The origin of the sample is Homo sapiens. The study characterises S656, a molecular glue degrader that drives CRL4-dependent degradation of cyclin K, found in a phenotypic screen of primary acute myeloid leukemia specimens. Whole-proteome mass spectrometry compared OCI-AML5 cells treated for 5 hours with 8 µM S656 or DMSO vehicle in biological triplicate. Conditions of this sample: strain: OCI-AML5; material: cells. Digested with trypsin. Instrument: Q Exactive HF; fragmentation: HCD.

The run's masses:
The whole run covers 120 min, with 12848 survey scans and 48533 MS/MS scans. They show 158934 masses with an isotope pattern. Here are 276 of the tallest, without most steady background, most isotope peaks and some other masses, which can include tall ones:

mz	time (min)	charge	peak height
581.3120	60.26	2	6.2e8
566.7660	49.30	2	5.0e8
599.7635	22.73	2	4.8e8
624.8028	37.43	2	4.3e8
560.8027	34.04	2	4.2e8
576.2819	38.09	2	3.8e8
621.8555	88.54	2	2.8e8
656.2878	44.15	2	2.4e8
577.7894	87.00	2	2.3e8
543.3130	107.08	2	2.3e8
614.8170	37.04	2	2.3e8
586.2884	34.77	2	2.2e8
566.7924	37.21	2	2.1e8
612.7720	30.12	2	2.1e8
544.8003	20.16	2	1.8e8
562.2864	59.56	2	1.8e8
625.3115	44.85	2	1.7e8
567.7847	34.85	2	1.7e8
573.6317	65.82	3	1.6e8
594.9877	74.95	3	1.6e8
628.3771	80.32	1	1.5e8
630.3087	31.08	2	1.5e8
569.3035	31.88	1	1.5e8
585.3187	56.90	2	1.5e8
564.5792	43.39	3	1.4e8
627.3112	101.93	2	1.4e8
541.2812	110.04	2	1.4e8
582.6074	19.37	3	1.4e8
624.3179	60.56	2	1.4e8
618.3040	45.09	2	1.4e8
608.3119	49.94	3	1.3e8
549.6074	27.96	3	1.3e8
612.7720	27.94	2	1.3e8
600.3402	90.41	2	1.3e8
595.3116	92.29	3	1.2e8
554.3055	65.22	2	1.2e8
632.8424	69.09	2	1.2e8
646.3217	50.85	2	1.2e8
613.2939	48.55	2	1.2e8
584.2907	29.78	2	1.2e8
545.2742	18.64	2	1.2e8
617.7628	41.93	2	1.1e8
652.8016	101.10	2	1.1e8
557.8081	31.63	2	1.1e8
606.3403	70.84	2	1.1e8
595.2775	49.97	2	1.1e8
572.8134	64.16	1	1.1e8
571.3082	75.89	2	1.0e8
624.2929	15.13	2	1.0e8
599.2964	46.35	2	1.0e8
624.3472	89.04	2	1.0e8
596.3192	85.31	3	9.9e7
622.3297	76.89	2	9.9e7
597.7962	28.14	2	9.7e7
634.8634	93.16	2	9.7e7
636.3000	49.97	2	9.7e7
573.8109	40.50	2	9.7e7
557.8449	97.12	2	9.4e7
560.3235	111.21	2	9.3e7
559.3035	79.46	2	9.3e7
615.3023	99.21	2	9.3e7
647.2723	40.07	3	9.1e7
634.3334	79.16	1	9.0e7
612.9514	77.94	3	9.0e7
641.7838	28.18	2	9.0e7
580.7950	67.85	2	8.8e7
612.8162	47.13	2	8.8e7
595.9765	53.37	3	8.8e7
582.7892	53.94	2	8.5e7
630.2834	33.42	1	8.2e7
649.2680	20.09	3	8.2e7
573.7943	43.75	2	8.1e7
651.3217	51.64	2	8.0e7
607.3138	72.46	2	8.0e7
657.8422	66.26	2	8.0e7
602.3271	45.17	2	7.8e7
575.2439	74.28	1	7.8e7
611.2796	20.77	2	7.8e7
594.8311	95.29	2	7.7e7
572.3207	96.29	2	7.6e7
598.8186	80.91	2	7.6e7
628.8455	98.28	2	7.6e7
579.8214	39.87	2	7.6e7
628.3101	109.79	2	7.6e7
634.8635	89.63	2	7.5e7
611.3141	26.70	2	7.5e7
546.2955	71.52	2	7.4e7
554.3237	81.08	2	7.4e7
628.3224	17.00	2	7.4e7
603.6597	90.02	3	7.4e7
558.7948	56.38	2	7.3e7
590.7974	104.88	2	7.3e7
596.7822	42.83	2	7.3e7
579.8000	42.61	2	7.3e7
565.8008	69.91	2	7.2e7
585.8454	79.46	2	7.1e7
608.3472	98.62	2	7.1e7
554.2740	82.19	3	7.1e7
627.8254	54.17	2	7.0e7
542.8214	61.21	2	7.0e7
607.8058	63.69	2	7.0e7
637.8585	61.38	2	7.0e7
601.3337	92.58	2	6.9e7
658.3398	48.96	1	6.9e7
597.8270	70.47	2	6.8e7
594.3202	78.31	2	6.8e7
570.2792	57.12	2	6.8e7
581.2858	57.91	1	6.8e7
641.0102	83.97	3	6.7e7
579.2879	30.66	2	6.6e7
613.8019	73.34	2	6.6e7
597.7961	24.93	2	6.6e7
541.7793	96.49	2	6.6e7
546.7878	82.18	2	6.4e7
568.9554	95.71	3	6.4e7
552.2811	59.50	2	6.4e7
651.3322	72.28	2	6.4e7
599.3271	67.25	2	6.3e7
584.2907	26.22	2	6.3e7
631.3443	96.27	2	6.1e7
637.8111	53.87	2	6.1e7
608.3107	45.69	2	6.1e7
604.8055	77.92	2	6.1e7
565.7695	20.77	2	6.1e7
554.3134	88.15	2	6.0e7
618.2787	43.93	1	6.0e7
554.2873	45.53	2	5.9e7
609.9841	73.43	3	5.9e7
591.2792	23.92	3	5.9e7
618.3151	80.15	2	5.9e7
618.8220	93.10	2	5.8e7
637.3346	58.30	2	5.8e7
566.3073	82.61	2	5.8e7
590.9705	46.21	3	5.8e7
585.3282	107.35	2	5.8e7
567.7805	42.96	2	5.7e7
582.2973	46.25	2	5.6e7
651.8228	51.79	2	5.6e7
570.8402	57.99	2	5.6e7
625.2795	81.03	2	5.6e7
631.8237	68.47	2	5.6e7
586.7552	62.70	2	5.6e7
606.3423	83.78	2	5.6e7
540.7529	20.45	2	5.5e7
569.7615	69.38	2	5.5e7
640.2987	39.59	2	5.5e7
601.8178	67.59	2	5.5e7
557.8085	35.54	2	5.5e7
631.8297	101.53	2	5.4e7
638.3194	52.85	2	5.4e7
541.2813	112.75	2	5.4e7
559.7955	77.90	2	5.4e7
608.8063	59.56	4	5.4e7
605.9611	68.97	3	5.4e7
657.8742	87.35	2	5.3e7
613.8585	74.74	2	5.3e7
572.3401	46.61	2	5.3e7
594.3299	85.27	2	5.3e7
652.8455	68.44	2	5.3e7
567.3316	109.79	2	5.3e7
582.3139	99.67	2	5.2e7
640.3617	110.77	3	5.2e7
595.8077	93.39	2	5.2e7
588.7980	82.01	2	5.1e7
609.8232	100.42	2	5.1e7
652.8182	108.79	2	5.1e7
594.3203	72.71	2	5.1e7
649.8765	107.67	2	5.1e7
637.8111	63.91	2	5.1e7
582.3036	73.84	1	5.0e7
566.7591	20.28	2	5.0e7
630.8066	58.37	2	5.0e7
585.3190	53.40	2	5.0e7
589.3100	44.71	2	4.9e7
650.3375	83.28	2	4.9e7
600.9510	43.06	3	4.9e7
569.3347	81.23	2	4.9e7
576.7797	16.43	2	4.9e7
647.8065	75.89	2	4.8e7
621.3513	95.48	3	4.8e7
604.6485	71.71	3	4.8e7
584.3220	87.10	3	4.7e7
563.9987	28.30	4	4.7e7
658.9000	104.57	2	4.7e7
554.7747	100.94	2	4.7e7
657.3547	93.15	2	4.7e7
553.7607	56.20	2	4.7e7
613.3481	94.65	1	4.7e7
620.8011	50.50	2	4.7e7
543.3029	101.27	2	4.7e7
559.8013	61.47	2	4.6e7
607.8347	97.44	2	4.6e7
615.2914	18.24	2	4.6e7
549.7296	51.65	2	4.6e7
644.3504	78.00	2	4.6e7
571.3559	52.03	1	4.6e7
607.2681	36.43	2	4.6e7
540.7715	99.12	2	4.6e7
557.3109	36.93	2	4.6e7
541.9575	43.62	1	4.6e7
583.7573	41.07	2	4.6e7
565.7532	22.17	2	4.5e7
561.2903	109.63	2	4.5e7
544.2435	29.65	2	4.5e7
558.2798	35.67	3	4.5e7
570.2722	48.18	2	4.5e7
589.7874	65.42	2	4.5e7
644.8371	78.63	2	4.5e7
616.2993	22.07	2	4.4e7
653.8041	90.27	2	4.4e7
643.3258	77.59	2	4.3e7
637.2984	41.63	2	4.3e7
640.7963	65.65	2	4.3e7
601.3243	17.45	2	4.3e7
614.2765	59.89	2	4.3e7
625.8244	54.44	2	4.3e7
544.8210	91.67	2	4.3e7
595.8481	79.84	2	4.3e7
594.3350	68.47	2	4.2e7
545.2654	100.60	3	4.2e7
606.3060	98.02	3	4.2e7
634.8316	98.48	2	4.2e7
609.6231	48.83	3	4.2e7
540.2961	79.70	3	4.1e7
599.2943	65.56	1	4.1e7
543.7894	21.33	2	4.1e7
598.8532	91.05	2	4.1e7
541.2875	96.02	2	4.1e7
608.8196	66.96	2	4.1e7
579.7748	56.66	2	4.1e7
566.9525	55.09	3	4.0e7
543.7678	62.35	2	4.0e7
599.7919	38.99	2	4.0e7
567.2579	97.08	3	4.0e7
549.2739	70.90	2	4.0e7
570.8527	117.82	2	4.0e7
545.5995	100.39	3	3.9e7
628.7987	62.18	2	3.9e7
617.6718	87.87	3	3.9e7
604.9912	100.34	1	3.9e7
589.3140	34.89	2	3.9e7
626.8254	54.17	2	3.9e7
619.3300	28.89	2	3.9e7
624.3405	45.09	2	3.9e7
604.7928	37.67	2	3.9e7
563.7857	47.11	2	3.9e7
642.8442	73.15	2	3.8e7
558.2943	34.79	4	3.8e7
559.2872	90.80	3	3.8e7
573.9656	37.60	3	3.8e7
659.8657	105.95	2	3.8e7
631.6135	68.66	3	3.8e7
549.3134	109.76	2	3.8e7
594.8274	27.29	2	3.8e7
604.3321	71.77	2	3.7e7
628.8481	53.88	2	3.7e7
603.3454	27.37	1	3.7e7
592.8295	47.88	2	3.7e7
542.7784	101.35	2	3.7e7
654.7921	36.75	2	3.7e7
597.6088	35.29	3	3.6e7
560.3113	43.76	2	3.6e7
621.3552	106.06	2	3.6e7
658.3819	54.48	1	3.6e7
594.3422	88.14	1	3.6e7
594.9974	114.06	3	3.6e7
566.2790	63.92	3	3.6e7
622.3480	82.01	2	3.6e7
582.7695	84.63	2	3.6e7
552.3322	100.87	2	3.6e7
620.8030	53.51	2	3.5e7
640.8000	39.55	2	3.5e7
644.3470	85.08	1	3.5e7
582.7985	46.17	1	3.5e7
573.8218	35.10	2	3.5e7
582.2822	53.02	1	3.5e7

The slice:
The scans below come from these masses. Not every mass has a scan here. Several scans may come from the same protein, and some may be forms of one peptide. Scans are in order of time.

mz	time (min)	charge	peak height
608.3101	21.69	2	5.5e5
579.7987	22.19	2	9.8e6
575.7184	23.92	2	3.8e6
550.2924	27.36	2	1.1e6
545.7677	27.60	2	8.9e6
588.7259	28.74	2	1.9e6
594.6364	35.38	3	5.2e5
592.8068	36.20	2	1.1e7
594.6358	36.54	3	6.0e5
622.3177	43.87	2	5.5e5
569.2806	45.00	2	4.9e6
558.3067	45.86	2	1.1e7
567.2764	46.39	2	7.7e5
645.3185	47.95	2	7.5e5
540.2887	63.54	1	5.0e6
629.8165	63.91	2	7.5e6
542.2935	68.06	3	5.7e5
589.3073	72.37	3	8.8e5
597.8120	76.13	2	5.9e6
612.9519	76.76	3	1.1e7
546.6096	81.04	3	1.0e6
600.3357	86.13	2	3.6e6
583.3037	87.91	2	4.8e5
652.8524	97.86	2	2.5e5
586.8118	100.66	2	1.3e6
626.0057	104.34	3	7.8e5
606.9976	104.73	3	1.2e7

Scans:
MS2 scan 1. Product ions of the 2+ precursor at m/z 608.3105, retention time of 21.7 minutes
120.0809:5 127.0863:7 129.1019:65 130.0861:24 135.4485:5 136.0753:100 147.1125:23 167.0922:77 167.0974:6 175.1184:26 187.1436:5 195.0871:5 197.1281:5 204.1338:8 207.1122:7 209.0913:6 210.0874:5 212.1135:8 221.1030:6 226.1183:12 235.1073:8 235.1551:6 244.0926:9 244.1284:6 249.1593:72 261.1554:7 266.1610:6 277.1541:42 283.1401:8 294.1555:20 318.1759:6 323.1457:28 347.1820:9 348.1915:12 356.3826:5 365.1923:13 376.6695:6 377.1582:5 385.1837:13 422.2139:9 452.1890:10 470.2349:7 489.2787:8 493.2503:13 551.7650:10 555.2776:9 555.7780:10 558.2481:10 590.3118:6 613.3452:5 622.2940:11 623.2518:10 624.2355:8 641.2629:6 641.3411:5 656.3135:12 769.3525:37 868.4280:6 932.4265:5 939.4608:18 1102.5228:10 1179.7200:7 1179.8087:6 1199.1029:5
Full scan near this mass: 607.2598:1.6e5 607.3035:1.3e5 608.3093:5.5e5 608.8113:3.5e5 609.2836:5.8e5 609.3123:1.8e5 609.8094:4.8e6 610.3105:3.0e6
Top candidate: LYAVH[Carbamidomethyl]QEGNK
ID confidence: very likely
Runners-up: none found
Marked peaks: {"147.11": "y_1", "261.16": "y_2", "318.18": "y_3", "769.35": "y_6", "385.18": "y_6^2+", "868.43": "y_7", "939.46": "y_8", "470.23": "y_8^2+", "1102.52": "y_9", "551.77": "y_9^2+", "277.15": "b_2", "348.19": "b_3", "641.34": "b_5", "129.10": "y_1-18", "130.09": "y_1-17", "244.13": "y_2-17", "558.25": "y_5-17", "376.67": "y_6-17^2+", "249.16": "a_2", "613.35": "a_5", "207.11": "int. YA-28", "235.11": "int. YA", "266.16": "int. VH[Carbamidomethyl]-28", "294.16": "int. VH[Carbamidomethyl]", "323.15": "int. H[Carbamidomethyl]Q", "365.19": "int. AVH[Carbamidomethyl]", "422.21": "int. VH[Carbamidomethyl]Q", "452.19": "int. H[Carbamidomethyl]QE", "493.25": "int. AVH[Carbamidomethyl]Q", "136.08": "immonium Y"}

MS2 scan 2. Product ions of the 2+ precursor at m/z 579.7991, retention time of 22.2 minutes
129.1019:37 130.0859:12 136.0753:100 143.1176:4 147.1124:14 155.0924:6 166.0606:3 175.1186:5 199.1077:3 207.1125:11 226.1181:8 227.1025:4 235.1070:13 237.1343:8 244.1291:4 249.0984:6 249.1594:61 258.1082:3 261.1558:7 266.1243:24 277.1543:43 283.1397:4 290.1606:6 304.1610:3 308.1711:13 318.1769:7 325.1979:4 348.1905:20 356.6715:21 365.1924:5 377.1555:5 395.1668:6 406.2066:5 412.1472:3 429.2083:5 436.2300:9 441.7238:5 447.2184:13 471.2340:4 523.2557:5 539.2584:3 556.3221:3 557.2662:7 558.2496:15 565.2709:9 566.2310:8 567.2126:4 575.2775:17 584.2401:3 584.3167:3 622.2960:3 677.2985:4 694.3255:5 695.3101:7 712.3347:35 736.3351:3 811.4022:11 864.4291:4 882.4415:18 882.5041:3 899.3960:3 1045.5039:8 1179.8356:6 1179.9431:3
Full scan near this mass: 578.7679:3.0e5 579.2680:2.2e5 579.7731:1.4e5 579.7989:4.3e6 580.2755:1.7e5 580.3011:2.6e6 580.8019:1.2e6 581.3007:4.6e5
Compared with scan 1, this peptide measures about 57.02 Da lighter. Recurring here: that scan's b_2, b_3, y_1, y_2 and y_3. Shifted by that mass, divided by the ion's charge: that scan's b_5 to 584.32, y_6 to 712.33, y_6^2+ to 356.67, y_7 to 811.40, y_8 to 882.44.
Top candidate: LYAVHQEGNK
ID confidence: near certain
Runners-up: none found
Marked peaks: {"147.11": "y_1", "261.16": "y_2", "318.18": "y_3", "447.22": "y_4", "575.28": "y_5", "712.33": "y_6", "356.67": "y_6^2+", "811.40": "y_7", "406.21": "y_7^2+", "882.44": "y_8", "441.72": "y_8^2+", "1045.50": "y_9", "523.26": "y_9^2+", "277.15": "b_2", "348.19": "b_3", "584.32": "b_5", "129.10": "y_1-18", "130.09": "y_1-17", "244.13": "y_2-17", "429.21": "y_4-18", "557.27": "y_5-18", "558.25": "y_5-17", "694.33": "y_6-18", "695.31": "y_6-17", "864.43": "y_8-18", "249.16": "a_2", "556.32": "a_5", "207.11": "int. YA-28", "235.11": "int. YA", "237.13": "int. VH", "258.11": "int. QE", "266.12": "int. HQ", "308.17": "int. AVH", "365.19": "int. VHQ", "377.16": "int. HQE-18", "395.17": "int. HQE", "436.23": "int. AVHQ", "471.23": "int. YAVH", "136.08": "immonium Y"}

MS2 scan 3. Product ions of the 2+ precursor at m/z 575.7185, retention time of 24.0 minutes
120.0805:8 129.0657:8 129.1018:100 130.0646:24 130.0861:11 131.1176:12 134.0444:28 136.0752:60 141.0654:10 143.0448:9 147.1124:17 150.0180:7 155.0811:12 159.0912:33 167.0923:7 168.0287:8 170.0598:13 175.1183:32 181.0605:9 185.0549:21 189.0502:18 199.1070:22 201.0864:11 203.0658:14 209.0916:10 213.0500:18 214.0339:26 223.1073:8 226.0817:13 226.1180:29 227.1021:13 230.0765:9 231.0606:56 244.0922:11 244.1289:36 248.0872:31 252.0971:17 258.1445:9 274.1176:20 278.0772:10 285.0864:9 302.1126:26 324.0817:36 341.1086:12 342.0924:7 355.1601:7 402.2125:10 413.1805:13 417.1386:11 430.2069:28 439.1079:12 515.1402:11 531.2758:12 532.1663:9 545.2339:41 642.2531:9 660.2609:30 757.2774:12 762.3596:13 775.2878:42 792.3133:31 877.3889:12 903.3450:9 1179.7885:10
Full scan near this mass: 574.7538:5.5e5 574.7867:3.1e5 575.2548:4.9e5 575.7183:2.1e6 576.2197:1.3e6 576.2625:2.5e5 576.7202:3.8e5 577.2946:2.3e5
Top candidate: KDWDDDQND
ID confidence: near certain
Runners-up: none found
Marked peaks: {"134.04": "y_1", "248.09": "y_2", "244.13": "b_2", "430.21": "b_3", "545.23": "b_4", "660.26": "b_5", "775.29": "b_6", "903.35": "b_7", "230.08": "y_2-18", "231.06": "y_2-17", "226.12": "b_2-18", "227.10": "b_2-17", "413.18": "b_3-17", "642.25": "b_5-18", "757.28": "b_6-18", "402.21": "a_3", "417.14": "int. DWD", "532.17": "int. DWDD", "159.09": "immonium W"}

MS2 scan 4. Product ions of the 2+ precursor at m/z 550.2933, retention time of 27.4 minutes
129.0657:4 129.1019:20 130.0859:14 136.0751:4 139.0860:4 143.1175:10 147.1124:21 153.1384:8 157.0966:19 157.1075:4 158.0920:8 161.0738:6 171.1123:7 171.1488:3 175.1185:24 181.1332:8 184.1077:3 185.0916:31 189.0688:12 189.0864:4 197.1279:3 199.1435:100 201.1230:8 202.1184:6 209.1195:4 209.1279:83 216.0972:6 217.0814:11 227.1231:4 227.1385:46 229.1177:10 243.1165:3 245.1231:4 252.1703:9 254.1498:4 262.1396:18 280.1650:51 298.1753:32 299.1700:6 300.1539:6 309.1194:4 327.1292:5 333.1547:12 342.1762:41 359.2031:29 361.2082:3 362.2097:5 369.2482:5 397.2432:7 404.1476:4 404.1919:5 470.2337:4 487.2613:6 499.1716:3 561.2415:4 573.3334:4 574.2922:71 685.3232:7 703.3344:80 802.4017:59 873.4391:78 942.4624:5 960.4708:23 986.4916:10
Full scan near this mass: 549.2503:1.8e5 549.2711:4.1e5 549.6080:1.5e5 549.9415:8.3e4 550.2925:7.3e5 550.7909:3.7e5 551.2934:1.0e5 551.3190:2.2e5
Top candidate: [Delta:H(2)C(2)]-ISAVESQPSR
ID confidence: very likely
Runners-up: none found
Marked peaks: {"175.12": "y_1", "359.20": "y_3", "487.26": "y_4", "574.29": "y_5", "703.33": "y_6", "802.40": "y_7", "873.44": "y_8", "960.47": "y_9", "227.14": "b_2", "298.18": "b_3", "397.24": "b_4", "157.11": "y_1-18", "158.09": "y_1-17", "245.12": "y_2-17", "342.18": "y_3-17", "470.23": "y_4-17", "685.32": "y_6-18", "942.46": "y_9-18", "209.13": "b_2-18", "280.17": "b_3-18", "199.14": "a_2", "369.25": "a_4", "143.12": "int. AV-28", "157.10": "int. PS-28", "171.11": "int. AV", "185.09": "int. PS", "189.09": "int. ES-28", "201.12": "int. VE-28", "216.10": "int. SQ", "217.08": "int. ES", "229.12": "int. VE", "300.15": "int. AVE"}

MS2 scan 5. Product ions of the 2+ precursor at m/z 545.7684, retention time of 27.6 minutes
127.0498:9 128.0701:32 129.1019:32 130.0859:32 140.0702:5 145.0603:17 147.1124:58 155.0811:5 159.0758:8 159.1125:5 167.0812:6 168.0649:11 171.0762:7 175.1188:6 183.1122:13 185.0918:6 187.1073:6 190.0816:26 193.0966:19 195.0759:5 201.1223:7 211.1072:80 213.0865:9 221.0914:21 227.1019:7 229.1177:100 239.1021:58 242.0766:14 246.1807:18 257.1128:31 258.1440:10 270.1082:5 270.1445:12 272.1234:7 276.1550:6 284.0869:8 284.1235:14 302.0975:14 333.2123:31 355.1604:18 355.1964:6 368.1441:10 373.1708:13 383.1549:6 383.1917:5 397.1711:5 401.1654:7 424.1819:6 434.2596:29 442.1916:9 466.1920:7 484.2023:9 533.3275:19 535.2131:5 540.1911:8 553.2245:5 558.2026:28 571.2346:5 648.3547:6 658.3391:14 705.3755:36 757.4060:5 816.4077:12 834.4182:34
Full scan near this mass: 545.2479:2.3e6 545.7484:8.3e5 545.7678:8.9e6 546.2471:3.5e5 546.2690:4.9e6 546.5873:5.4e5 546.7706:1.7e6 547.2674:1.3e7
Top candidate: [Delta:H(2)C(2)]-ETEGDVTSVK
ID confidence: very likely
Runners-up: none found
Marked peaks: {"147.11": "y_1", "246.18": "y_2", "333.21": "y_3", "434.26": "y_4", "533.33": "y_5", "648.35": "y_6", "705.38": "y_7", "834.42": "y_8", "257.11": "b_2", "558.20": "b_5", "129.10": "y_1-18", "130.09": "y_1-17", "816.41": "y_8-18", "239.10": "b_2-18", "368.14": "b_3-18", "540.19": "b_5-18", "128.07": "a_1", "229.12": "a_2", "159.11": "int. SV-28", "183.11": "int. VT-18", "187.11": "int. SV", "201.12": "int. VT", "272.12": "int. GDV", "284.09": "int. EGD-18", "302.10": "int. EGD", "373.17": "int. GDVT", "401.17": "int. EGDV"}

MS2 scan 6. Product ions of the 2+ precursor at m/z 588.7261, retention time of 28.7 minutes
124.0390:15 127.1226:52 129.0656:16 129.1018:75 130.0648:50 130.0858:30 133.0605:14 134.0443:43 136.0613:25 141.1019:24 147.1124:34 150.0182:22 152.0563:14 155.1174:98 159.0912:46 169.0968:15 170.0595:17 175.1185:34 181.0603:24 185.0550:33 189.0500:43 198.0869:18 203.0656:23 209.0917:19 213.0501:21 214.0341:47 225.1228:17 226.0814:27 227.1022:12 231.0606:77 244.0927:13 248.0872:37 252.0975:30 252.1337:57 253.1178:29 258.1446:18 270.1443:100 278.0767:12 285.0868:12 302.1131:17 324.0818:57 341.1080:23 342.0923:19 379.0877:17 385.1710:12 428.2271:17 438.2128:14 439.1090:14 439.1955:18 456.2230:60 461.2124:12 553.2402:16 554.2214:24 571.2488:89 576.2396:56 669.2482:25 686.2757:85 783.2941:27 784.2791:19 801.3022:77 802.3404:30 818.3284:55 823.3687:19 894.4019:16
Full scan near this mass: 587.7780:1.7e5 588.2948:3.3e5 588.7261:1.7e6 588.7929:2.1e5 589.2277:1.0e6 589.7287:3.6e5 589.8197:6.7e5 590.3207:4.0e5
Compared with scan 3, the neutral mass is about 26.02 Da heavier. Shared peaks include scan 3's y_1 and y_2. Moved by the same mass: that scan's b_2 to 270.14, b_3 to 456.22, b_4 to 571.25, b_5 to 686.28, b_6 to 801.30.
Top candidate: [Delta:H(2)C(2)]-KDWDDDQND
ID confidence: very likely
Runners-up: none found
Marked peaks: {"134.04": "y_1", "248.09": "y_2", "155.12": "b_1", "270.14": "b_2", "456.22": "b_3", "571.25": "b_4", "686.28": "b_5", "801.30": "b_6", "231.06": "y_2-17", "252.13": "b_2-18", "253.12": "b_2-17", "438.21": "b_3-18", "439.20": "b_3-17", "553.24": "b_4-18", "554.22": "b_4-17", "669.25": "b_5-17", "783.29": "b_6-18", "784.28": "b_6-17", "127.12": "a_1", "428.23": "a_3", "244.09": "int. DQ", "302.11": "int. DW", "159.09": "immonium W"}

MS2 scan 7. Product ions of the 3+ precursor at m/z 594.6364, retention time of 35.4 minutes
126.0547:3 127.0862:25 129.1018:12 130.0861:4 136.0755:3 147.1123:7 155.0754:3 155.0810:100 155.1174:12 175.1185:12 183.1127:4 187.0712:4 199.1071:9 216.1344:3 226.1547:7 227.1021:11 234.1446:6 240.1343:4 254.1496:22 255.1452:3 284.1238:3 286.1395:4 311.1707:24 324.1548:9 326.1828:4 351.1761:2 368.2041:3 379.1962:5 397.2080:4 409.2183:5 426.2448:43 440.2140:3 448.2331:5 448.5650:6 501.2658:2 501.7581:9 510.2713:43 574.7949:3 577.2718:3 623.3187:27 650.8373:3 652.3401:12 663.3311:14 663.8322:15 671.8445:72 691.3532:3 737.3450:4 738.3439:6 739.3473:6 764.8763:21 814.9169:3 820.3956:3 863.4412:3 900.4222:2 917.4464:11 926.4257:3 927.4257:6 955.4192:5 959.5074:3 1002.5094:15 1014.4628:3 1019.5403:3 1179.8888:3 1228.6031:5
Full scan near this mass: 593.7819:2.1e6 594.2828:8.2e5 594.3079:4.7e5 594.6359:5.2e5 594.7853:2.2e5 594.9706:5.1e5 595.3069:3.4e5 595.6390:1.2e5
Top candidate: [Delta:H(2)C(2)]-AGVGEPPEPGGRPEPGPR
ID confidence: very likely
Runners-up: none found
Marked peaks: {"175.12": "y_1", "426.24": "y_4", "652.34": "y_6", "1019.54": "y_10", "510.27": "y_10^2+", "574.79": "y_11^2+", "623.32": "y_12^2+", "671.84": "y_13^2+", "764.88": "y_15^2+", "155.08": "b_2", "254.15": "b_3", "311.17": "b_4", "440.21": "b_5", "255.15": "y_2-17", "409.22": "y_4-17", "1002.51": "y_10-17", "501.27": "y_10-18^2+", "501.76": "y_10-17^2+", "1228.60": "y_12-17", "663.33": "y_13-17^2+", "127.09": "a_2", "226.15": "a_3", "187.07": "int. GE", "199.11": "int. EP-28", "227.10": "int. EP", "284.12": "int. GEP", "286.14": "int. VGE", "324.15": "int. EPP", "368.20": "int. PGGR", "663.83": "y_13-17^2+ iso1"}

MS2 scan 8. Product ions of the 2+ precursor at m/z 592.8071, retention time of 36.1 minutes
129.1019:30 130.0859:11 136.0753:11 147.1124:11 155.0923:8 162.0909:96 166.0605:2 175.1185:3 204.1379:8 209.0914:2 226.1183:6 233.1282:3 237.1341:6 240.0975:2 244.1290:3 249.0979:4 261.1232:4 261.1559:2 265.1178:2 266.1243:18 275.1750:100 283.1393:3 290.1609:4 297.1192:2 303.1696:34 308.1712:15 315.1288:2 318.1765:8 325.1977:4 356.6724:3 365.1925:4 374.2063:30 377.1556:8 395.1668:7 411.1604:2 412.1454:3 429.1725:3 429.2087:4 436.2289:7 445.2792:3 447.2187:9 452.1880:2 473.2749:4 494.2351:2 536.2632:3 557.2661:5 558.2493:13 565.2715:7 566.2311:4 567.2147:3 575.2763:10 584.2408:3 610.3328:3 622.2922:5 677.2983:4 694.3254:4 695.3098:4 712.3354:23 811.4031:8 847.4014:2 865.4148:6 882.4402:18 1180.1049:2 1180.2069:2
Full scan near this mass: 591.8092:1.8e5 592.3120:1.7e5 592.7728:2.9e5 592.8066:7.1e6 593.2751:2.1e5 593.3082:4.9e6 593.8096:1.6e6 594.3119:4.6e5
Against scan 2, the neutral mass is about 26.02 Da heavier. Recurring here: scan 2's y_2, y_3, y_4, y_5, y_6, y_6^2+, y_7 and y_8. Shifted by that mass: scan 2's b_2 to 303.17, b_3 to 374.21, b_5 to 610.33.
Top candidate: [Delta:H(2)C(2)]-LYAVHQEGNK
ID confidence: very likely
Runners-up: none found
Marked peaks: {"147.11": "y_1", "261.16": "y_2", "318.18": "y_3", "447.22": "y_4", "575.28": "y_5", "712.34": "y_6", "356.67": "y_6^2+", "811.40": "y_7", "882.44": "y_8", "303.17": "b_2", "374.21": "b_3", "473.27": "b_4", "610.33": "b_5", "129.10": "y_1-18", "130.09": "y_1-17", "244.13": "y_2-17", "429.21": "y_4-18", "557.27": "y_5-18", "558.25": "y_5-17", "694.33": "y_6-18", "695.31": "y_6-17", "865.41": "y_8-17", "275.18": "a_2", "445.28": "a_4", "237.13": "int. VH", "266.12": "int. HQ", "297.12": "int. QEG-18", "308.17": "int. AVH", "315.13": "int. QEG", "365.19": "int. VHQ", "377.16": "int. HQE-18", "395.17": "int. HQE", "429.17": "int. QEGN", "436.23": "int. AVHQ", "452.19": "int. HQEG", "494.24": "int. VHQE", "136.08": "immonium Y"}

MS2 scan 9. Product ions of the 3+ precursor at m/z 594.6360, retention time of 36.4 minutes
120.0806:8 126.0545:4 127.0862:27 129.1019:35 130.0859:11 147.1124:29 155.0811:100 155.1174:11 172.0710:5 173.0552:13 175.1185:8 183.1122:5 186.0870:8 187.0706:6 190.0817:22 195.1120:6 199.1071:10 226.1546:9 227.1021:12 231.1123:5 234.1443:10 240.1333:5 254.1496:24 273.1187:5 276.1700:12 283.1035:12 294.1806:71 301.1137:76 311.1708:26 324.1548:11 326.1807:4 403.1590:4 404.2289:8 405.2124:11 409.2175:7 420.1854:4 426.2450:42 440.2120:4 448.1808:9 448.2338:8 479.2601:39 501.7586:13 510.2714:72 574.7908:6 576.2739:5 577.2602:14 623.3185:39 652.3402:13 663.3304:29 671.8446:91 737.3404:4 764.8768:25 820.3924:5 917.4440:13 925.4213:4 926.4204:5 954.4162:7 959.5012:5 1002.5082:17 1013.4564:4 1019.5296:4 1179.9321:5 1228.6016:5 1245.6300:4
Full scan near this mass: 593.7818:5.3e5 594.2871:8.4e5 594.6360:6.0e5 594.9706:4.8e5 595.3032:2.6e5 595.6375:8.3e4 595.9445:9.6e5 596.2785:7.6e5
Same precursor as scan 7. Recurring here: scan 7's y_4, y_6, y_10, y_10^2+, y_11^2+, y_12^2+, y_13^2+ and y_15^2+.
Top candidate: [Delta:H(2)C(2)]-AGVGEPPEPGGRPEPGPR
ID confidence: very likely
Runners-up: none found
Marked peaks: {"175.12": "y_1", "426.25": "y_4", "652.34": "y_6", "1019.53": "y_10", "510.27": "y_10^2+", "574.79": "y_11^2+", "1245.63": "y_12", "623.32": "y_12^2+", "671.84": "y_13^2+", "764.88": "y_15^2+", "155.08": "b_2", "254.15": "b_3", "311.17": "b_4", "440.21": "b_5", "409.22": "y_4-17", "1002.51": "y_10-17", "501.76": "y_10-17^2+", "1228.60": "y_12-17", "663.33": "y_13-17^2+", "127.09": "a_2", "226.15": "a_3", "187.07": "int. GE", "195.11": "int. PP", "199.11": "int. EP-28", "227.10": "int. EP", "324.15": "int. EPP"}

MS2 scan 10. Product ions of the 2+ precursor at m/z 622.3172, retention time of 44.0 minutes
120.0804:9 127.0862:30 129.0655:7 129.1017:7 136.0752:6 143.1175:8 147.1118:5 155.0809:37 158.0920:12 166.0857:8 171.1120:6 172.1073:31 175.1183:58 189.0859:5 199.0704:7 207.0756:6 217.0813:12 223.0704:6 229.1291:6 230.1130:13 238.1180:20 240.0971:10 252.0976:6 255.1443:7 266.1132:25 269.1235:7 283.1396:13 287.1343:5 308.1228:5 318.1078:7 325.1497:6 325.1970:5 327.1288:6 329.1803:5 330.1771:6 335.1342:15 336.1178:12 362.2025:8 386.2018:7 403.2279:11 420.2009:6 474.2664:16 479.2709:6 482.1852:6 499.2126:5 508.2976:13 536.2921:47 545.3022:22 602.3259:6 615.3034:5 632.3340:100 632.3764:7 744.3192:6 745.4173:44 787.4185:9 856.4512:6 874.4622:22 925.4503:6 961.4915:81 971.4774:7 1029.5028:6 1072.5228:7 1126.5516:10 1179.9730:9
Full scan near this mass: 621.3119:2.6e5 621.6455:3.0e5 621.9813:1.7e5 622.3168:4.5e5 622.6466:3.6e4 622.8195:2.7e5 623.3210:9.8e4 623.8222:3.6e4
Top candidate: [Delta:H(2)C(2)]-QQSEISAAVER
ID confidence: very likely
Runners-up: none found
Marked peaks: {"175.12": "y_1", "403.23": "y_3", "474.27": "y_4", "545.30": "y_5", "632.33": "y_6", "745.42": "y_7", "874.46": "y_8", "961.49": "y_9", "155.08": "b_1", "283.14": "b_2", "499.21": "b_4", "158.09": "y_1-17", "287.13": "y_2-17", "386.20": "y_3-17", "615.30": "y_6-17", "856.45": "y_8-18", "1072.52": "y_10-17", "266.11": "b_2-17", "482.19": "b_4-17", "127.09": "a_1", "255.14": "a_2", "143.12": "int. AV-28", "171.11": "int. AV", "189.09": "int. SE-28", "199.07": "int. SE-18", "217.08": "int. SE", "230.11": "int. SAA", "329.18": "int. SAAV"}

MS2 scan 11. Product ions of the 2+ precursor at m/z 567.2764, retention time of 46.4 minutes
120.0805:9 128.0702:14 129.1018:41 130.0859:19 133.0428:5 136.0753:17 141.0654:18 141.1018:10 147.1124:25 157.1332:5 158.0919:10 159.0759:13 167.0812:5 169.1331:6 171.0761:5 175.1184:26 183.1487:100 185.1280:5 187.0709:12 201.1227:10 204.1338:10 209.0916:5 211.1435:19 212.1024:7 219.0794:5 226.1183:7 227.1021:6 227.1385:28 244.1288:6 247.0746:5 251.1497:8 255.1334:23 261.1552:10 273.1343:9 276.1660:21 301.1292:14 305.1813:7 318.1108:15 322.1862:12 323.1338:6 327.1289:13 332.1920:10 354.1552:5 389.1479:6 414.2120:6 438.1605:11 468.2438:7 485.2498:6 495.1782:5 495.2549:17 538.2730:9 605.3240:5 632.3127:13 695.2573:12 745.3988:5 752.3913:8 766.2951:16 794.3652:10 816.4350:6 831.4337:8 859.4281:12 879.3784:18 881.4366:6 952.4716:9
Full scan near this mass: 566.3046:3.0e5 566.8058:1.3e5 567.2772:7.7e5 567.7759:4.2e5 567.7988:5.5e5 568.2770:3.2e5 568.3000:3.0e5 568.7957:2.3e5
Top candidate: ADMALHYANK
ID confidence: near certain
Runners-up: none found
Marked peaks: {"147.11": "y_1", "261.16": "y_2", "332.19": "y_3", "495.25": "y_4", "632.31": "y_5", "745.40": "y_6", "816.44": "y_7", "187.07": "b_2", "318.11": "b_3", "389.15": "b_4", "129.10": "y_1-18", "130.09": "y_1-17", "244.13": "y_2-17", "159.08": "a_2", "322.19": "int. ALH", "414.21": "int. LHY", "485.25": "int. ALHY", "136.08": "immonium Y"}

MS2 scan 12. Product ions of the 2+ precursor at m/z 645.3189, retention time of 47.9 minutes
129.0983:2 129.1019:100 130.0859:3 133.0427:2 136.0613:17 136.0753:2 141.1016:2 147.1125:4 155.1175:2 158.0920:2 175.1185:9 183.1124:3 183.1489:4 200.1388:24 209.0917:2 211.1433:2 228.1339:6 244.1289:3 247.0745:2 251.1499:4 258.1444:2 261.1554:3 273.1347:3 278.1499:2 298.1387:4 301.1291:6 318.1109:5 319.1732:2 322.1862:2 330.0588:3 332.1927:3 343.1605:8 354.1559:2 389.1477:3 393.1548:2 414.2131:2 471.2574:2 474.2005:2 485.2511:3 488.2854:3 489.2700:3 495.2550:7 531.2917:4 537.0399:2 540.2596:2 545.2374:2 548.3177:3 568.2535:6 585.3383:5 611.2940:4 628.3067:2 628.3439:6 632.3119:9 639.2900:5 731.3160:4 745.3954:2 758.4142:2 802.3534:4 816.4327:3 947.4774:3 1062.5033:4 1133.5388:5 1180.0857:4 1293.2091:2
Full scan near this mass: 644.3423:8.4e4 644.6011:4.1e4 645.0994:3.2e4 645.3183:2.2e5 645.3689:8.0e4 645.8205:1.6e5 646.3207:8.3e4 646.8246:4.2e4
Against scan 11, this peptide measures about 156.09 Da heavier. Shared peaks include that scan's y_1, y_2, y_3, y_4, y_5, y_6 and y_7. Shifted by that mass: scan 11's b_2 to 343.16 (b_3 here), b_3 to 474.20 (b_4 here), b_4 to 545.24 (b_5 here).
Top candidate: [Carbamidomethyl]-VADMALHYANK
ID confidence: very likely
Runners-up: none found
Marked peaks: {"147.11": "y_1", "261.16": "y_2", "332.19": "y_3", "495.26": "y_4", "632.31": "y_5", "745.40": "y_6", "816.43": "y_7", "947.48": "y_8", "1062.50": "y_9", "1133.54": "y_10", "228.13": "b_2", "343.16": "b_3", "474.20": "b_4", "545.24": "b_5", "130.09": "y_1-17", "244.13": "y_2-17", "129.10": "a_1", "200.14": "a_2", "247.07": "int. DM", "251.15": "int. LH", "273.13": "int. HY-28", "301.13": "int. HY", "318.11": "int. ADM", "322.19": "int. ALH", "389.15": "int. ADMA", "414.21": "int. LHY", "485.25": "int. ALHY", "136.08": "immonium Y"}

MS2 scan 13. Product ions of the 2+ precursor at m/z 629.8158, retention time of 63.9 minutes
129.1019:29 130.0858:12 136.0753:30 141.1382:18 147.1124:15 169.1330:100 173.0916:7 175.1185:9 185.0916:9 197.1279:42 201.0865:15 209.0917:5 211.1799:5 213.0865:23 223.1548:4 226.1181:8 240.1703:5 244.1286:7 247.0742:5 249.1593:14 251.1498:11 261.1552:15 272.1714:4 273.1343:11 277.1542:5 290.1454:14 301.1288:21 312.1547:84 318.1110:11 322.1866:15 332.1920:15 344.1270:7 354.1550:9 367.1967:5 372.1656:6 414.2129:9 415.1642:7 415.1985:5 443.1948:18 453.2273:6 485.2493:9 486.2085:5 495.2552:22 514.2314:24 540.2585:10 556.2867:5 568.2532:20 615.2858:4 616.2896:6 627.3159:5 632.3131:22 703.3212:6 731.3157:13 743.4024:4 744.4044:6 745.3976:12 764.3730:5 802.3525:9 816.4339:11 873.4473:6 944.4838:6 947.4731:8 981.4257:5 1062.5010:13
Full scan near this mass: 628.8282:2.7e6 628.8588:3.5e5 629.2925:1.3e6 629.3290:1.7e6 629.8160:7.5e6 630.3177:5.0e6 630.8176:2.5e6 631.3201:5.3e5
Compared with scan 12, the neutral mass is about 31.01 Da lighter. Shared peaks include scan 12's y_2, y_3, y_4, y_5, y_6, y_7, y_8 and y_9. Shifted by that mass: scan 12's b_2 to 197.13, b_3 to 312.15, b_4 to 443.19, b_5 to 514.23.
Top candidate: [Delta:H(2)C(2)]-VADMALHYANK
ID confidence: very likely
Runners-up: none found
Marked peaks: {"147.11": "y_1", "261.16": "y_2", "332.19": "y_3", "495.26": "y_4", "632.31": "y_5", "745.40": "y_6", "816.43": "y_7", "947.47": "y_8", "1062.50": "y_9", "197.13": "b_2", "312.15": "b_3", "443.19": "b_4", "514.23": "b_5", "627.32": "b_6", "764.37": "b_7", "129.10": "y_1-18", "130.09": "y_1-17", "244.13": "y_2-17", "615.29": "y_5-17", "169.13": "a_2", "415.20": "a_4", "223.15": "int. LH-28", "247.07": "int. DM", "251.15": "int. LH", "273.13": "int. HY-28", "301.13": "int. HY", "318.11": "int. ADM", "322.19": "int. ALH", "372.17": "int. HYA", "414.21": "int. LHY", "453.23": "int. MALH", "485.25": "int. ALHY", "486.21": "int. HYAN", "136.08": "immonium Y"}

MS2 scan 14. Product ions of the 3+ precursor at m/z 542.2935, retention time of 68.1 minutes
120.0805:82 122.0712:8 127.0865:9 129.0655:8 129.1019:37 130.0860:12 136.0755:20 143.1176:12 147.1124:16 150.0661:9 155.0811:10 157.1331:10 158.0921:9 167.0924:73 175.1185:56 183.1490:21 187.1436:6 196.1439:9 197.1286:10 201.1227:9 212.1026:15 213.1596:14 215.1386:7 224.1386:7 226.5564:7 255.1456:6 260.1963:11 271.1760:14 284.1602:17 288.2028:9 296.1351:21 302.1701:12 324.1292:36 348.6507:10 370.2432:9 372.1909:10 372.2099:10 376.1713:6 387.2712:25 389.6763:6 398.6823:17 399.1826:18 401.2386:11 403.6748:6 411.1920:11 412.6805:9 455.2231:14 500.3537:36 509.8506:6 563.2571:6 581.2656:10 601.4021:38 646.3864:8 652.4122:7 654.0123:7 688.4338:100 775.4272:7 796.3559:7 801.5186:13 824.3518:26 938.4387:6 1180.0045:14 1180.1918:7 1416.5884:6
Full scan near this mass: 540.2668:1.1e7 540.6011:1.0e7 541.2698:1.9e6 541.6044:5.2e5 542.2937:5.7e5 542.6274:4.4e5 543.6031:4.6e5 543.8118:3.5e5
Top candidate: H[Carbamidomethyl]EKEDGAISTIVLR
ID confidence: toss-up
Runners-up: [Carbamidomethyl]-HEKEDGAISTIVLR (long shot)
Marked peaks, taking the likeliest candidate: {"175.12": "y_1", "288.20": "y_2", "387.27": "y_3", "500.35": "y_4", "601.40": "y_5", "688.43": "y_6", "801.52": "y_7", "324.13": "b_2", "581.27": "b_4", "348.65": "b_5^2+", "824.35": "b_7", "412.68": "b_7^2+", "563.26": "b_10^2+", "158.09": "y_1-17", "271.18": "y_2-17", "370.24": "y_3-17", "403.67": "b_7-18^2+", "167.09": "a_1", "296.14": "a_2", "796.36": "a_7", "129.07": "int. GA", "187.14": "int. TI-28", "197.13": "int. TI-18", "201.12": "int. IS", "213.16": "int. IV", "215.14": "int. TI", "284.16": "int. IST-18", "302.17": "int. IST", "401.24": "int. STIV"}

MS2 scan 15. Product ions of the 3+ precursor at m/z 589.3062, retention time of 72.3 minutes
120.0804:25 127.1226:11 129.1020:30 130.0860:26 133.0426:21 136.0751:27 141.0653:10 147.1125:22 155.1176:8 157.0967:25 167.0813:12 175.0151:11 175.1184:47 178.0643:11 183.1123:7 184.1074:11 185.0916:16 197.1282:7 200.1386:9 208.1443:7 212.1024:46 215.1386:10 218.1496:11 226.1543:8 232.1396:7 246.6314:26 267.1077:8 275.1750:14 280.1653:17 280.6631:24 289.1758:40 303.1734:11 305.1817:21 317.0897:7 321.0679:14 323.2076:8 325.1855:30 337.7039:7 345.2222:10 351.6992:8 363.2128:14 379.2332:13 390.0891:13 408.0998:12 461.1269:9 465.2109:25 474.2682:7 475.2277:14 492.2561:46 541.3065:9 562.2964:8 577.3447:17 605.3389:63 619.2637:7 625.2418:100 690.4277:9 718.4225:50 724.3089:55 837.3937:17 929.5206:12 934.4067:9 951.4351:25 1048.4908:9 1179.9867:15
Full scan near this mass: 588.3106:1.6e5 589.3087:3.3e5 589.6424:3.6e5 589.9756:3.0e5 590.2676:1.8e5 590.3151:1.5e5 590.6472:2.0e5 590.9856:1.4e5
Top candidate: [Delta:H(2)C(2)]-KAHEILPNLVC[Carbamidomethyl]C[Carbamidomethyl]SAK
ID confidence: very likely
Runners-up: none found
Marked peaks: {"147.11": "y_1", "218.15": "y_2", "305.18": "y_3", "465.21": "y_4", "625.24": "y_5", "724.31": "y_6", "837.39": "y_7", "951.44": "y_8", "1048.49": "y_9", "155.12": "b_1", "226.15": "b_2", "363.21": "b_3", "492.26": "b_4", "246.63": "b_4^2+", "605.34": "b_5", "303.17": "b_5^2+", "718.42": "b_6", "929.52": "b_8", "129.10": "y_1-18", "130.09": "y_1-17", "200.14": "y_2-18", "934.41": "y_8-17", "208.14": "b_2-18", "475.23": "b_4-17", "127.12": "a_1", "577.34": "a_5", "690.43": "a_6", "184.11": "int. PN-28", "212.10": "int. PN", "267.11": "int. HE", "321.07": "int. C[Carbamidomethyl]C[Carbamidomethyl]", "325.19": "int. LPN", "390.09": "int. C[Carbamidomethyl]C[Carbamidomethyl]S-18", "408.10": "int. C[Carbamidomethyl]C[Carbamidomethyl]S", "133.04": "immonium C(cam)"}

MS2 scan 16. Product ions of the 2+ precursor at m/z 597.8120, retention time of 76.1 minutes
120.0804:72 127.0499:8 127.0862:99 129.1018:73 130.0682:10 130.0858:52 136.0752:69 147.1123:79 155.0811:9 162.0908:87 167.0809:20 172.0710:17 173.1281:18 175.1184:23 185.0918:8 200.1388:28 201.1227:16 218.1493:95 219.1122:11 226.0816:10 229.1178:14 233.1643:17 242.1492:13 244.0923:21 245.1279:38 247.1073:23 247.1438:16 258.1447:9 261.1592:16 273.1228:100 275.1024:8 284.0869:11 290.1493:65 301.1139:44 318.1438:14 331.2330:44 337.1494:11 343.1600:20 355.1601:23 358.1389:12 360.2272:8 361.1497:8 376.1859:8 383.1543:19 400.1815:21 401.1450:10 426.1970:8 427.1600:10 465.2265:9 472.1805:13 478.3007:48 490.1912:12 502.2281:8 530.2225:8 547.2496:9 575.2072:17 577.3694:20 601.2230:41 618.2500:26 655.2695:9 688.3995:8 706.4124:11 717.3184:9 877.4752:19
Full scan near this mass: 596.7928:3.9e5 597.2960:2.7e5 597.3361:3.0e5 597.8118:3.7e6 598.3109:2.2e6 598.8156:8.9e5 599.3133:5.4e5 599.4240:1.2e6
Top candidate: [Delta:H(2)C(2)]-QYGNEVFLAK
ID confidence: likely
Runners-up: none found
Marked peaks: {"147.11": "y_1", "218.15": "y_2", "331.23": "y_3", "478.30": "y_4", "577.37": "y_5", "706.41": "y_6", "877.48": "y_8", "155.08": "b_1", "318.14": "b_2", "618.25": "b_5", "717.32": "b_6", "129.10": "y_1-18", "130.09": "y_1-17", "200.14": "y_2-18", "201.12": "y_2-17", "688.40": "y_6-18", "301.11": "b_2-17", "358.14": "b_3-17", "472.18": "b_4-17", "601.22": "b_5-17", "127.09": "a_1", "290.15": "a_2", "172.07": "int. GN", "226.08": "int. NE-18", "229.12": "int. EV", "233.16": "int. FL-28", "244.09": "int. NE", "247.14": "int. VF", "261.16": "int. FL", "343.16": "int. NEV", "360.23": "int. VFL", "376.19": "int. EVF", "400.18": "int. GNEV", "120.08": "immonium F", "136.08": "immonium Y"}

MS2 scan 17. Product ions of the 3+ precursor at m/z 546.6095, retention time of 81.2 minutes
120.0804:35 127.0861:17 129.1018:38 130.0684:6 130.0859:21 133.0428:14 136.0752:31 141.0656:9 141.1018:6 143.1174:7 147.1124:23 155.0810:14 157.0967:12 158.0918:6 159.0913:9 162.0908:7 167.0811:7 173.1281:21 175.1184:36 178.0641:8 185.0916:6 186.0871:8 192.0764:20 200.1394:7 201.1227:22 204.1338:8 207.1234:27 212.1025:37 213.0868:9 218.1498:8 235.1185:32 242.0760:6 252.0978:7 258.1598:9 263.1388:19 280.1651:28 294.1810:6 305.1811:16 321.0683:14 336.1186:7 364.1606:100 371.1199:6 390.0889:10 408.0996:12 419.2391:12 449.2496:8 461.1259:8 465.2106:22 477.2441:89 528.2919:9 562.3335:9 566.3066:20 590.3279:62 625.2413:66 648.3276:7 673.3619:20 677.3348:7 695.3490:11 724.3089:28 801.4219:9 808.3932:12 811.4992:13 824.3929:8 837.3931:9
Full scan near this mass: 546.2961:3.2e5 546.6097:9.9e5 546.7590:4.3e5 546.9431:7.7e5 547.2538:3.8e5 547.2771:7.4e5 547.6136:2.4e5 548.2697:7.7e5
Relative to scan 15, the neutral mass is about 128.09 Da lighter. The peaks in common include that scan's y_1, y_2, y_3, y_4, y_5, y_6 and y_7. Shifted by that mass: that scan's b_3 to 235.12 (b_2 here), b_4 to 364.16 (b_3 here), b_5 to 477.24 (b_4 here), b_6 to 590.33 (b_5 here), b_8 to 801.42 (b_7 here).
Top candidate: [Delta:H(2)C(2)]-AHEILPNLVC[Carbamidomethyl]C[Carbamidomethyl]SAK
ID confidence: very likely
Runners-up: none found
Marked peaks: {"147.11": "y_1", "218.15": "y_2", "305.18": "y_3", "465.21": "y_4", "625.24": "y_5", "724.31": "y_6", "837.39": "y_7", "235.12": "b_2", "364.16": "b_3", "477.24": "b_4", "590.33": "b_5", "801.42": "b_7", "129.10": "y_1-18", "130.09": "y_1-17", "200.14": "y_2-18", "201.12": "y_2-17", "207.12": "a_2", "449.25": "a_4", "562.33": "a_5", "212.10": "int. PN", "321.07": "int. C[Carbamidomethyl]C[Carbamidomethyl]", "390.09": "int. C[Carbamidomethyl]C[Carbamidomethyl]S-18", "408.10": "int. C[Carbamidomethyl]C[Carbamidomethyl]S", "133.04": "immonium C(cam)"}

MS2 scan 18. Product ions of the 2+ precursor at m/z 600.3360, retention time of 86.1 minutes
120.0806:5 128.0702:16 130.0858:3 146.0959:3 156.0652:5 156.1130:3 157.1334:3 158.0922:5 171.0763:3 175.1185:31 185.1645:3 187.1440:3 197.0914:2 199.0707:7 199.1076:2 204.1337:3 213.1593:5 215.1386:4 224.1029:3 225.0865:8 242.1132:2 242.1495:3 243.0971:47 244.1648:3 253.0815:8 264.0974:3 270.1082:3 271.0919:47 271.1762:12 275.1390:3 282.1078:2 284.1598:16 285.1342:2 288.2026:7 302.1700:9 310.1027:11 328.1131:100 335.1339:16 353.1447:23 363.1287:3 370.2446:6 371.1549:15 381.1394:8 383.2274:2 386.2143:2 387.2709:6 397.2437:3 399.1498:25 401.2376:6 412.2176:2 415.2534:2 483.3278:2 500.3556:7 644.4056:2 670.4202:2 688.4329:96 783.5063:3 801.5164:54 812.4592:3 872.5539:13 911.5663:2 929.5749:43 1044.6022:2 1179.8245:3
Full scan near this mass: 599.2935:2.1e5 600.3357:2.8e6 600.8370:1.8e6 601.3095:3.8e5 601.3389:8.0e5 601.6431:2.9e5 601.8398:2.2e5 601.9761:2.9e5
Top candidate: [Delta:H(2)C(2)]-EDGAISTIVLR
ID confidence: very likely
Runners-up: none found
Marked peaks: {"175.12": "y_1", "288.20": "y_2", "387.27": "y_3", "500.36": "y_4", "688.43": "y_6", "801.52": "y_7", "872.55": "y_8", "929.57": "y_9", "1044.60": "y_10", "156.07": "b_1", "271.09": "b_2", "328.11": "b_3", "399.15": "b_4", "158.09": "y_1-17", "271.18": "y_2-17", "370.24": "y_3-17", "483.33": "y_4-17", "670.42": "y_6-18", "783.51": "y_7-18", "911.57": "y_9-18", "253.08": "b_2-18", "310.10": "b_3-18", "381.14": "b_4-18", "128.07": "a_1", "243.10": "a_2", "371.15": "a_4", "185.16": "int. IV-28", "187.14": "int. TI-28", "213.16": "int. IV", "215.14": "int. TI", "242.15": "int. GAI", "284.16": "int. IST-18", "302.17": "int. IST", "401.24": "int. STIV", "415.25": "int. ISTI"}

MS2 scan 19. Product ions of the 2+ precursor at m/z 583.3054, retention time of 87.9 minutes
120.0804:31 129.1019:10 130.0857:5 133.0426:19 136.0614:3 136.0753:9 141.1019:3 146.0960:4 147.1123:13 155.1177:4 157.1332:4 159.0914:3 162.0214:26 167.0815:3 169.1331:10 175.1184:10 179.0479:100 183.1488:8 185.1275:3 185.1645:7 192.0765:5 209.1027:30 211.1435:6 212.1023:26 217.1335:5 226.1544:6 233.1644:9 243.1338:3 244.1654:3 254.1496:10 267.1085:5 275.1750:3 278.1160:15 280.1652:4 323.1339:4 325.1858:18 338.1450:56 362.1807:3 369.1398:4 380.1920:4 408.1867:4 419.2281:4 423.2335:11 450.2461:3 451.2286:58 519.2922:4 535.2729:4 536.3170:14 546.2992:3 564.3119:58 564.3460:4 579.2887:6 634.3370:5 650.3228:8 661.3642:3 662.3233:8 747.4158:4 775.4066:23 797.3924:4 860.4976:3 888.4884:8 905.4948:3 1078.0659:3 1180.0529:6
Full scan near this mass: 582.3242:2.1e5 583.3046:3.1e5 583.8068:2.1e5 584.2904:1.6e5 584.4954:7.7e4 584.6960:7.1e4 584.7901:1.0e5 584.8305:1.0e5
Top candidate: AHEILPNLVC[Carbamidomethyl]
ID confidence: near certain
Runners-up: none found
Marked peaks: {"179.05": "y_1", "278.12": "y_2", "209.10": "b_2", "338.15": "b_3", "451.23": "b_4", "564.31": "b_5", "661.36": "b_6", "775.41": "b_7", "888.49": "b_8", "546.30": "b_5-18", "423.23": "a_4", "536.32": "a_5", "747.42": "a_7", "860.50": "a_8", "183.15": "int. LP-28", "211.14": "int. LP", "212.10": "int. PN", "243.13": "int. EI", "267.11": "int. HE", "325.19": "int. LPN", "362.18": "int. HEI-18", "380.19": "int. HEI", "133.04": "immonium C(cam)"}

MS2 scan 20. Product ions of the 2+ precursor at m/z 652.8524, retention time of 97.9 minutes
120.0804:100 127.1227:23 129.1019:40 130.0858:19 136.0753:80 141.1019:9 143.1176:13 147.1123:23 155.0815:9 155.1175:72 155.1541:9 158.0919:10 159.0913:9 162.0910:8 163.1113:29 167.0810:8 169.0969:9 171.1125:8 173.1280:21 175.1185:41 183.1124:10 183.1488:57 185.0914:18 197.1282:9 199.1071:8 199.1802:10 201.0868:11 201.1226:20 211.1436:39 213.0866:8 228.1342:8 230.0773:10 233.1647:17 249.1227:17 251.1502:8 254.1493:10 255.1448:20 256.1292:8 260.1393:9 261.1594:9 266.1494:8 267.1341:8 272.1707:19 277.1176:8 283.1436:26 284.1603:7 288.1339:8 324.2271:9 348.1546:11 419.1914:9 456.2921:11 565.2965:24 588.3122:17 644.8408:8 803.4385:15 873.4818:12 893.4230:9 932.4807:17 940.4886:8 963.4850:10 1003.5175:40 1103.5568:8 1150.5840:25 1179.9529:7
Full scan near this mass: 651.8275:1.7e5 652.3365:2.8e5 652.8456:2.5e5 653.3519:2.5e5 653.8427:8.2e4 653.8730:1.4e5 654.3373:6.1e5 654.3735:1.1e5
Top candidate: [Delta:H(2)C(2)]-KFAEAFEAIPR
ID confidence: very likely
Runners-up: none found
Marked peaks: {"175.12": "y_1", "272.17": "y_2", "456.29": "y_4", "803.44": "y_7", "932.48": "y_8", "1003.52": "y_9", "1150.58": "y_10", "155.12": "b_1", "158.09": "y_1-17", "255.14": "y_2-17", "127.12": "a_1", "348.15": "int. FAE", "419.19": "int. FAEA", "120.08": "immonium F"}

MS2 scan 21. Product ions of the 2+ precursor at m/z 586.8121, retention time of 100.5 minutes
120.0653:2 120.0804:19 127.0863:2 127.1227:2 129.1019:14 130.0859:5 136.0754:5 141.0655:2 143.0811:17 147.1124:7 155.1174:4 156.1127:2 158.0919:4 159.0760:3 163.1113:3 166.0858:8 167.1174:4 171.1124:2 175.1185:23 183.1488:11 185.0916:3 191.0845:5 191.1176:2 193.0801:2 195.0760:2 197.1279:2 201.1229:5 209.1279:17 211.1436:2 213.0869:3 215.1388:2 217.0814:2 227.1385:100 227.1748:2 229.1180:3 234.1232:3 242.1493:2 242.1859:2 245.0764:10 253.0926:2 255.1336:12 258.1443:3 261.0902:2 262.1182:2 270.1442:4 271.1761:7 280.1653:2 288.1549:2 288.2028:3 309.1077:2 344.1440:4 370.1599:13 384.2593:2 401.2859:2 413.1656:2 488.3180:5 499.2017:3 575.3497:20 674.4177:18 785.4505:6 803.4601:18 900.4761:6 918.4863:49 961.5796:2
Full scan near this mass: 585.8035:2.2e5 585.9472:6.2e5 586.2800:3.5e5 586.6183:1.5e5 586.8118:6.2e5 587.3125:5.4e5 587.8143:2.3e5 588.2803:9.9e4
Top candidate: [Delta:H(2)C(2)]-DIDEVSSLLR
ID confidence: very likely
Runners-up: none found
Marked peaks: {"175.12": "y_1", "288.20": "y_2", "401.29": "y_3", "488.32": "y_4", "575.35": "y_5", "674.42": "y_6", "803.46": "y_7", "918.49": "y_8", "255.13": "b_2", "370.16": "b_3", "499.20": "b_4", "158.09": "y_1-17", "271.18": "y_2-17", "384.26": "y_3-17", "785.45": "y_7-18", "900.48": "y_8-18", "227.14": "a_2", "201.12": "int. SL", "217.08": "int. DE-28", "227.17": "int. LL", "229.12": "int. ID", "245.08": "int. DE", "270.14": "int. SSL-18", "288.15": "int. SSL", "344.14": "int. DEV"}

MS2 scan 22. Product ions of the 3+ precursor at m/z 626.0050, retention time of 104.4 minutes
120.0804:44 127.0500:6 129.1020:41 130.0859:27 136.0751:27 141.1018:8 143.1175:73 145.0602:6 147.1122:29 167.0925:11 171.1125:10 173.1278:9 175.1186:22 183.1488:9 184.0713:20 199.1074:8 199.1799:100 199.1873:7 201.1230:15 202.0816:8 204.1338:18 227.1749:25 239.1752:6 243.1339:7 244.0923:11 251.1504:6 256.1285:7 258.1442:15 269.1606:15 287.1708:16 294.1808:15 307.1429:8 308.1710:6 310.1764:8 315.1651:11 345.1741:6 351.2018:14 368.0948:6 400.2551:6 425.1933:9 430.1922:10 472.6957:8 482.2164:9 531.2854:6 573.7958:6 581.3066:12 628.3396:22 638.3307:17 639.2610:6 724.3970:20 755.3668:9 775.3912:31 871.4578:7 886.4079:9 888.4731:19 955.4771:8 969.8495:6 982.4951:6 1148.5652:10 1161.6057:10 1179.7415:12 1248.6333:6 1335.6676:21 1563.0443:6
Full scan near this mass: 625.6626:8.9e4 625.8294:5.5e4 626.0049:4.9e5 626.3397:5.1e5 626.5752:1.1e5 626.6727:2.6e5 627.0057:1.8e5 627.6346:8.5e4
Top candidate: ILGSGISSSSVLHGM[Carbamidomethyl]VFK
ID confidence: toss-up
Runners-up: ILGSGISSSSVLH[Carbamidomethyl]GMVFK (long shot)
Marked peaks, taking the likeliest candidate: {"147.11": "y_1", "294.18": "y_2", "581.31": "y_4", "638.33": "y_5", "775.39": "y_6", "888.47": "y_7", "1161.61": "y_10", "1248.63": "y_11", "1335.67": "y_12", "227.17": "b_2", "129.10": "y_1-18", "130.09": "y_1-17", "199.18": "a_2", "184.07": "int. GSG-18", "202.08": "int. GSG", "258.14": "int. LGS", "308.17": "int. LHG", "315.17": "int. LGSG", "345.17": "int. SGIS", "482.22": "int. HGM[Carbamidomethyl]V", "120.08": "immonium F"}

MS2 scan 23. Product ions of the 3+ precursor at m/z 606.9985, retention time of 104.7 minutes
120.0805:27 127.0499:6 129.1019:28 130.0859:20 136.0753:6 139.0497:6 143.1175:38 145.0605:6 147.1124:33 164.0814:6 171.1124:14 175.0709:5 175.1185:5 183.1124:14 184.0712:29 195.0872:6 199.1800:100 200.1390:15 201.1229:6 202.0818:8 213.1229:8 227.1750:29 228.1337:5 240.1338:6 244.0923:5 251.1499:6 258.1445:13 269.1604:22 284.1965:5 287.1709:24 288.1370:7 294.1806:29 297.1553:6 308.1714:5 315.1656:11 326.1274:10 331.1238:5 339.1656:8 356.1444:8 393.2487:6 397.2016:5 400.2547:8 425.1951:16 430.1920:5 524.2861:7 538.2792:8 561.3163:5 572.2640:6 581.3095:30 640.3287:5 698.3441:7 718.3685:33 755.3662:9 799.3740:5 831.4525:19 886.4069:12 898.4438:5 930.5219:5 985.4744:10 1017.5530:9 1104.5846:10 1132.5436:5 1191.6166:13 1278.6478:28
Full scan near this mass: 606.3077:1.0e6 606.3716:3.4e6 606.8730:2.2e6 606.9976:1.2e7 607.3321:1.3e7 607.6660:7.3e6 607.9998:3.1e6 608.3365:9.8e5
Top candidate: ILGSGISSSSVLHGMVFK
ID confidence: near certain
Runners-up: none found
Marked peaks: {"147.11": "y_1", "294.18": "y_2", "393.25": "y_3", "524.29": "y_4", "581.31": "y_5", "718.37": "y_6", "831.45": "y_7", "930.52": "y_8", "1017.55": "y_9", "1104.58": "y_10", "1191.62": "y_11", "1278.65": "y_12", "227.18": "b_2", "284.20": "b_3", "129.10": "y_1-18", "130.09": "y_1-17", "199.18": "a_2", "127.05": "int. GS-18", "143.12": "int. LG-28", "145.06": "int. GS", "171.11": "int. LG", "175.07": "int. SS", "183.11": "int. IS-18", "184.07": "int. GSG-18", "195.09": "int. HG", "201.12": "int. IS", "202.08": "int. GSG", "240.13": "int. LGS-18", "251.15": "int. LH", "258.14": "int. LGS", "288.14": "int. GMV", "308.17": "int. LHG", "315.17": "int. LGSG", "326.13": "int. HGM", "425.20": "int. HGMV", "120.08": "immonium F"}

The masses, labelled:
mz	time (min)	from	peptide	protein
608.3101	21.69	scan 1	LYAVH[Carbamidomethyl]QEGNK	CCT8
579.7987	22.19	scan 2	LYAVHQEGNK	CCT8
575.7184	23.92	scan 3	KDWDDDQND	CCT8
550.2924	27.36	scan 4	[Delta:H(2)C(2)]-ISAVESQPSR	PRRC2C
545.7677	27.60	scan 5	[Delta:H(2)C(2)]-ETEGDVTSVK	CCT8
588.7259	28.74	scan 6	[Delta:H(2)C(2)]-KDWDDDQND	CCT8
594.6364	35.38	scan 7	[Delta:H(2)C(2)]-AGVGEPPEPGGRPEPGPR	PSME4
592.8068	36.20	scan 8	[Delta:H(2)C(2)]-LYAVHQEGNK	CCT8
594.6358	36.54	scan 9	[Delta:H(2)C(2)]-AGVGEPPEPGGRPEPGPR	PSME4
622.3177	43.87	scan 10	[Delta:H(2)C(2)]-QQSEISAAVER	PRRC2C
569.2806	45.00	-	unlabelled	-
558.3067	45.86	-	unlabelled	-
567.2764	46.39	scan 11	ADMALHYANK	CCT8
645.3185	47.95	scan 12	[Carbamidomethyl]-VADMALHYANK	CCT8
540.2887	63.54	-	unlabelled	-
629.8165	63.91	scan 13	[Delta:H(2)C(2)]-VADMALHYANK	CCT8
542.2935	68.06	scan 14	H[Carbamidomethyl]EKEDGAISTIVLR (only a guess)	CCT8, if the peptide is right
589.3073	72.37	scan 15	[Delta:H(2)C(2)]-KAHEILPNLVC[Carbamidomethyl]C[Carbamidomethyl]SAK	CCT8
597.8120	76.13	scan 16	[Delta:H(2)C(2)]-QYGNEVFLAK (uncertain)	CCT8, if the peptide is right
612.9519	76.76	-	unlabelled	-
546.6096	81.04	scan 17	[Delta:H(2)C(2)]-AHEILPNLVC[Carbamidomethyl]C[Carbamidomethyl]SAK	CCT8
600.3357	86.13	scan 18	[Delta:H(2)C(2)]-EDGAISTIVLR	CCT8
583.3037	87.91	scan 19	AHEILPNLVC[Carbamidomethyl]	CCT8
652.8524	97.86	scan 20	[Delta:H(2)C(2)]-KFAEAFEAIPR	CCT8
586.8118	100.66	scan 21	[Delta:H(2)C(2)]-DIDEVSSLLR	CCT8
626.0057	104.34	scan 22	ILGSGISSSSVLHGM[Carbamidomethyl]VFK (uncertain)	CCT8, if the peptide is right
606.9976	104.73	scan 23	ILGSGISSSSVLHGMVFK	CCT8

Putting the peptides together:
- Scans 1, 2, 3, 5, 6, 8, 11, 12, 13, 15, 17, 18, 19, 20, 21 and 23: 12 peptides of T-complex protein 1 subunit theta (CCT8, P50990). These scans cover residues 138-152, 156-165, 207-224, 226-235, 297-307, 368-378, 440-450, 467-476 and 540-548 of its 548 residues. Scans 14, 16 and 22 may belong here too.
- Scans 4 and 10: 2 peptides of Protein PRRC2C (PRRC2C, Q9Y520). These scans cover residues 451-461 and 912-921 of its 2896 residues.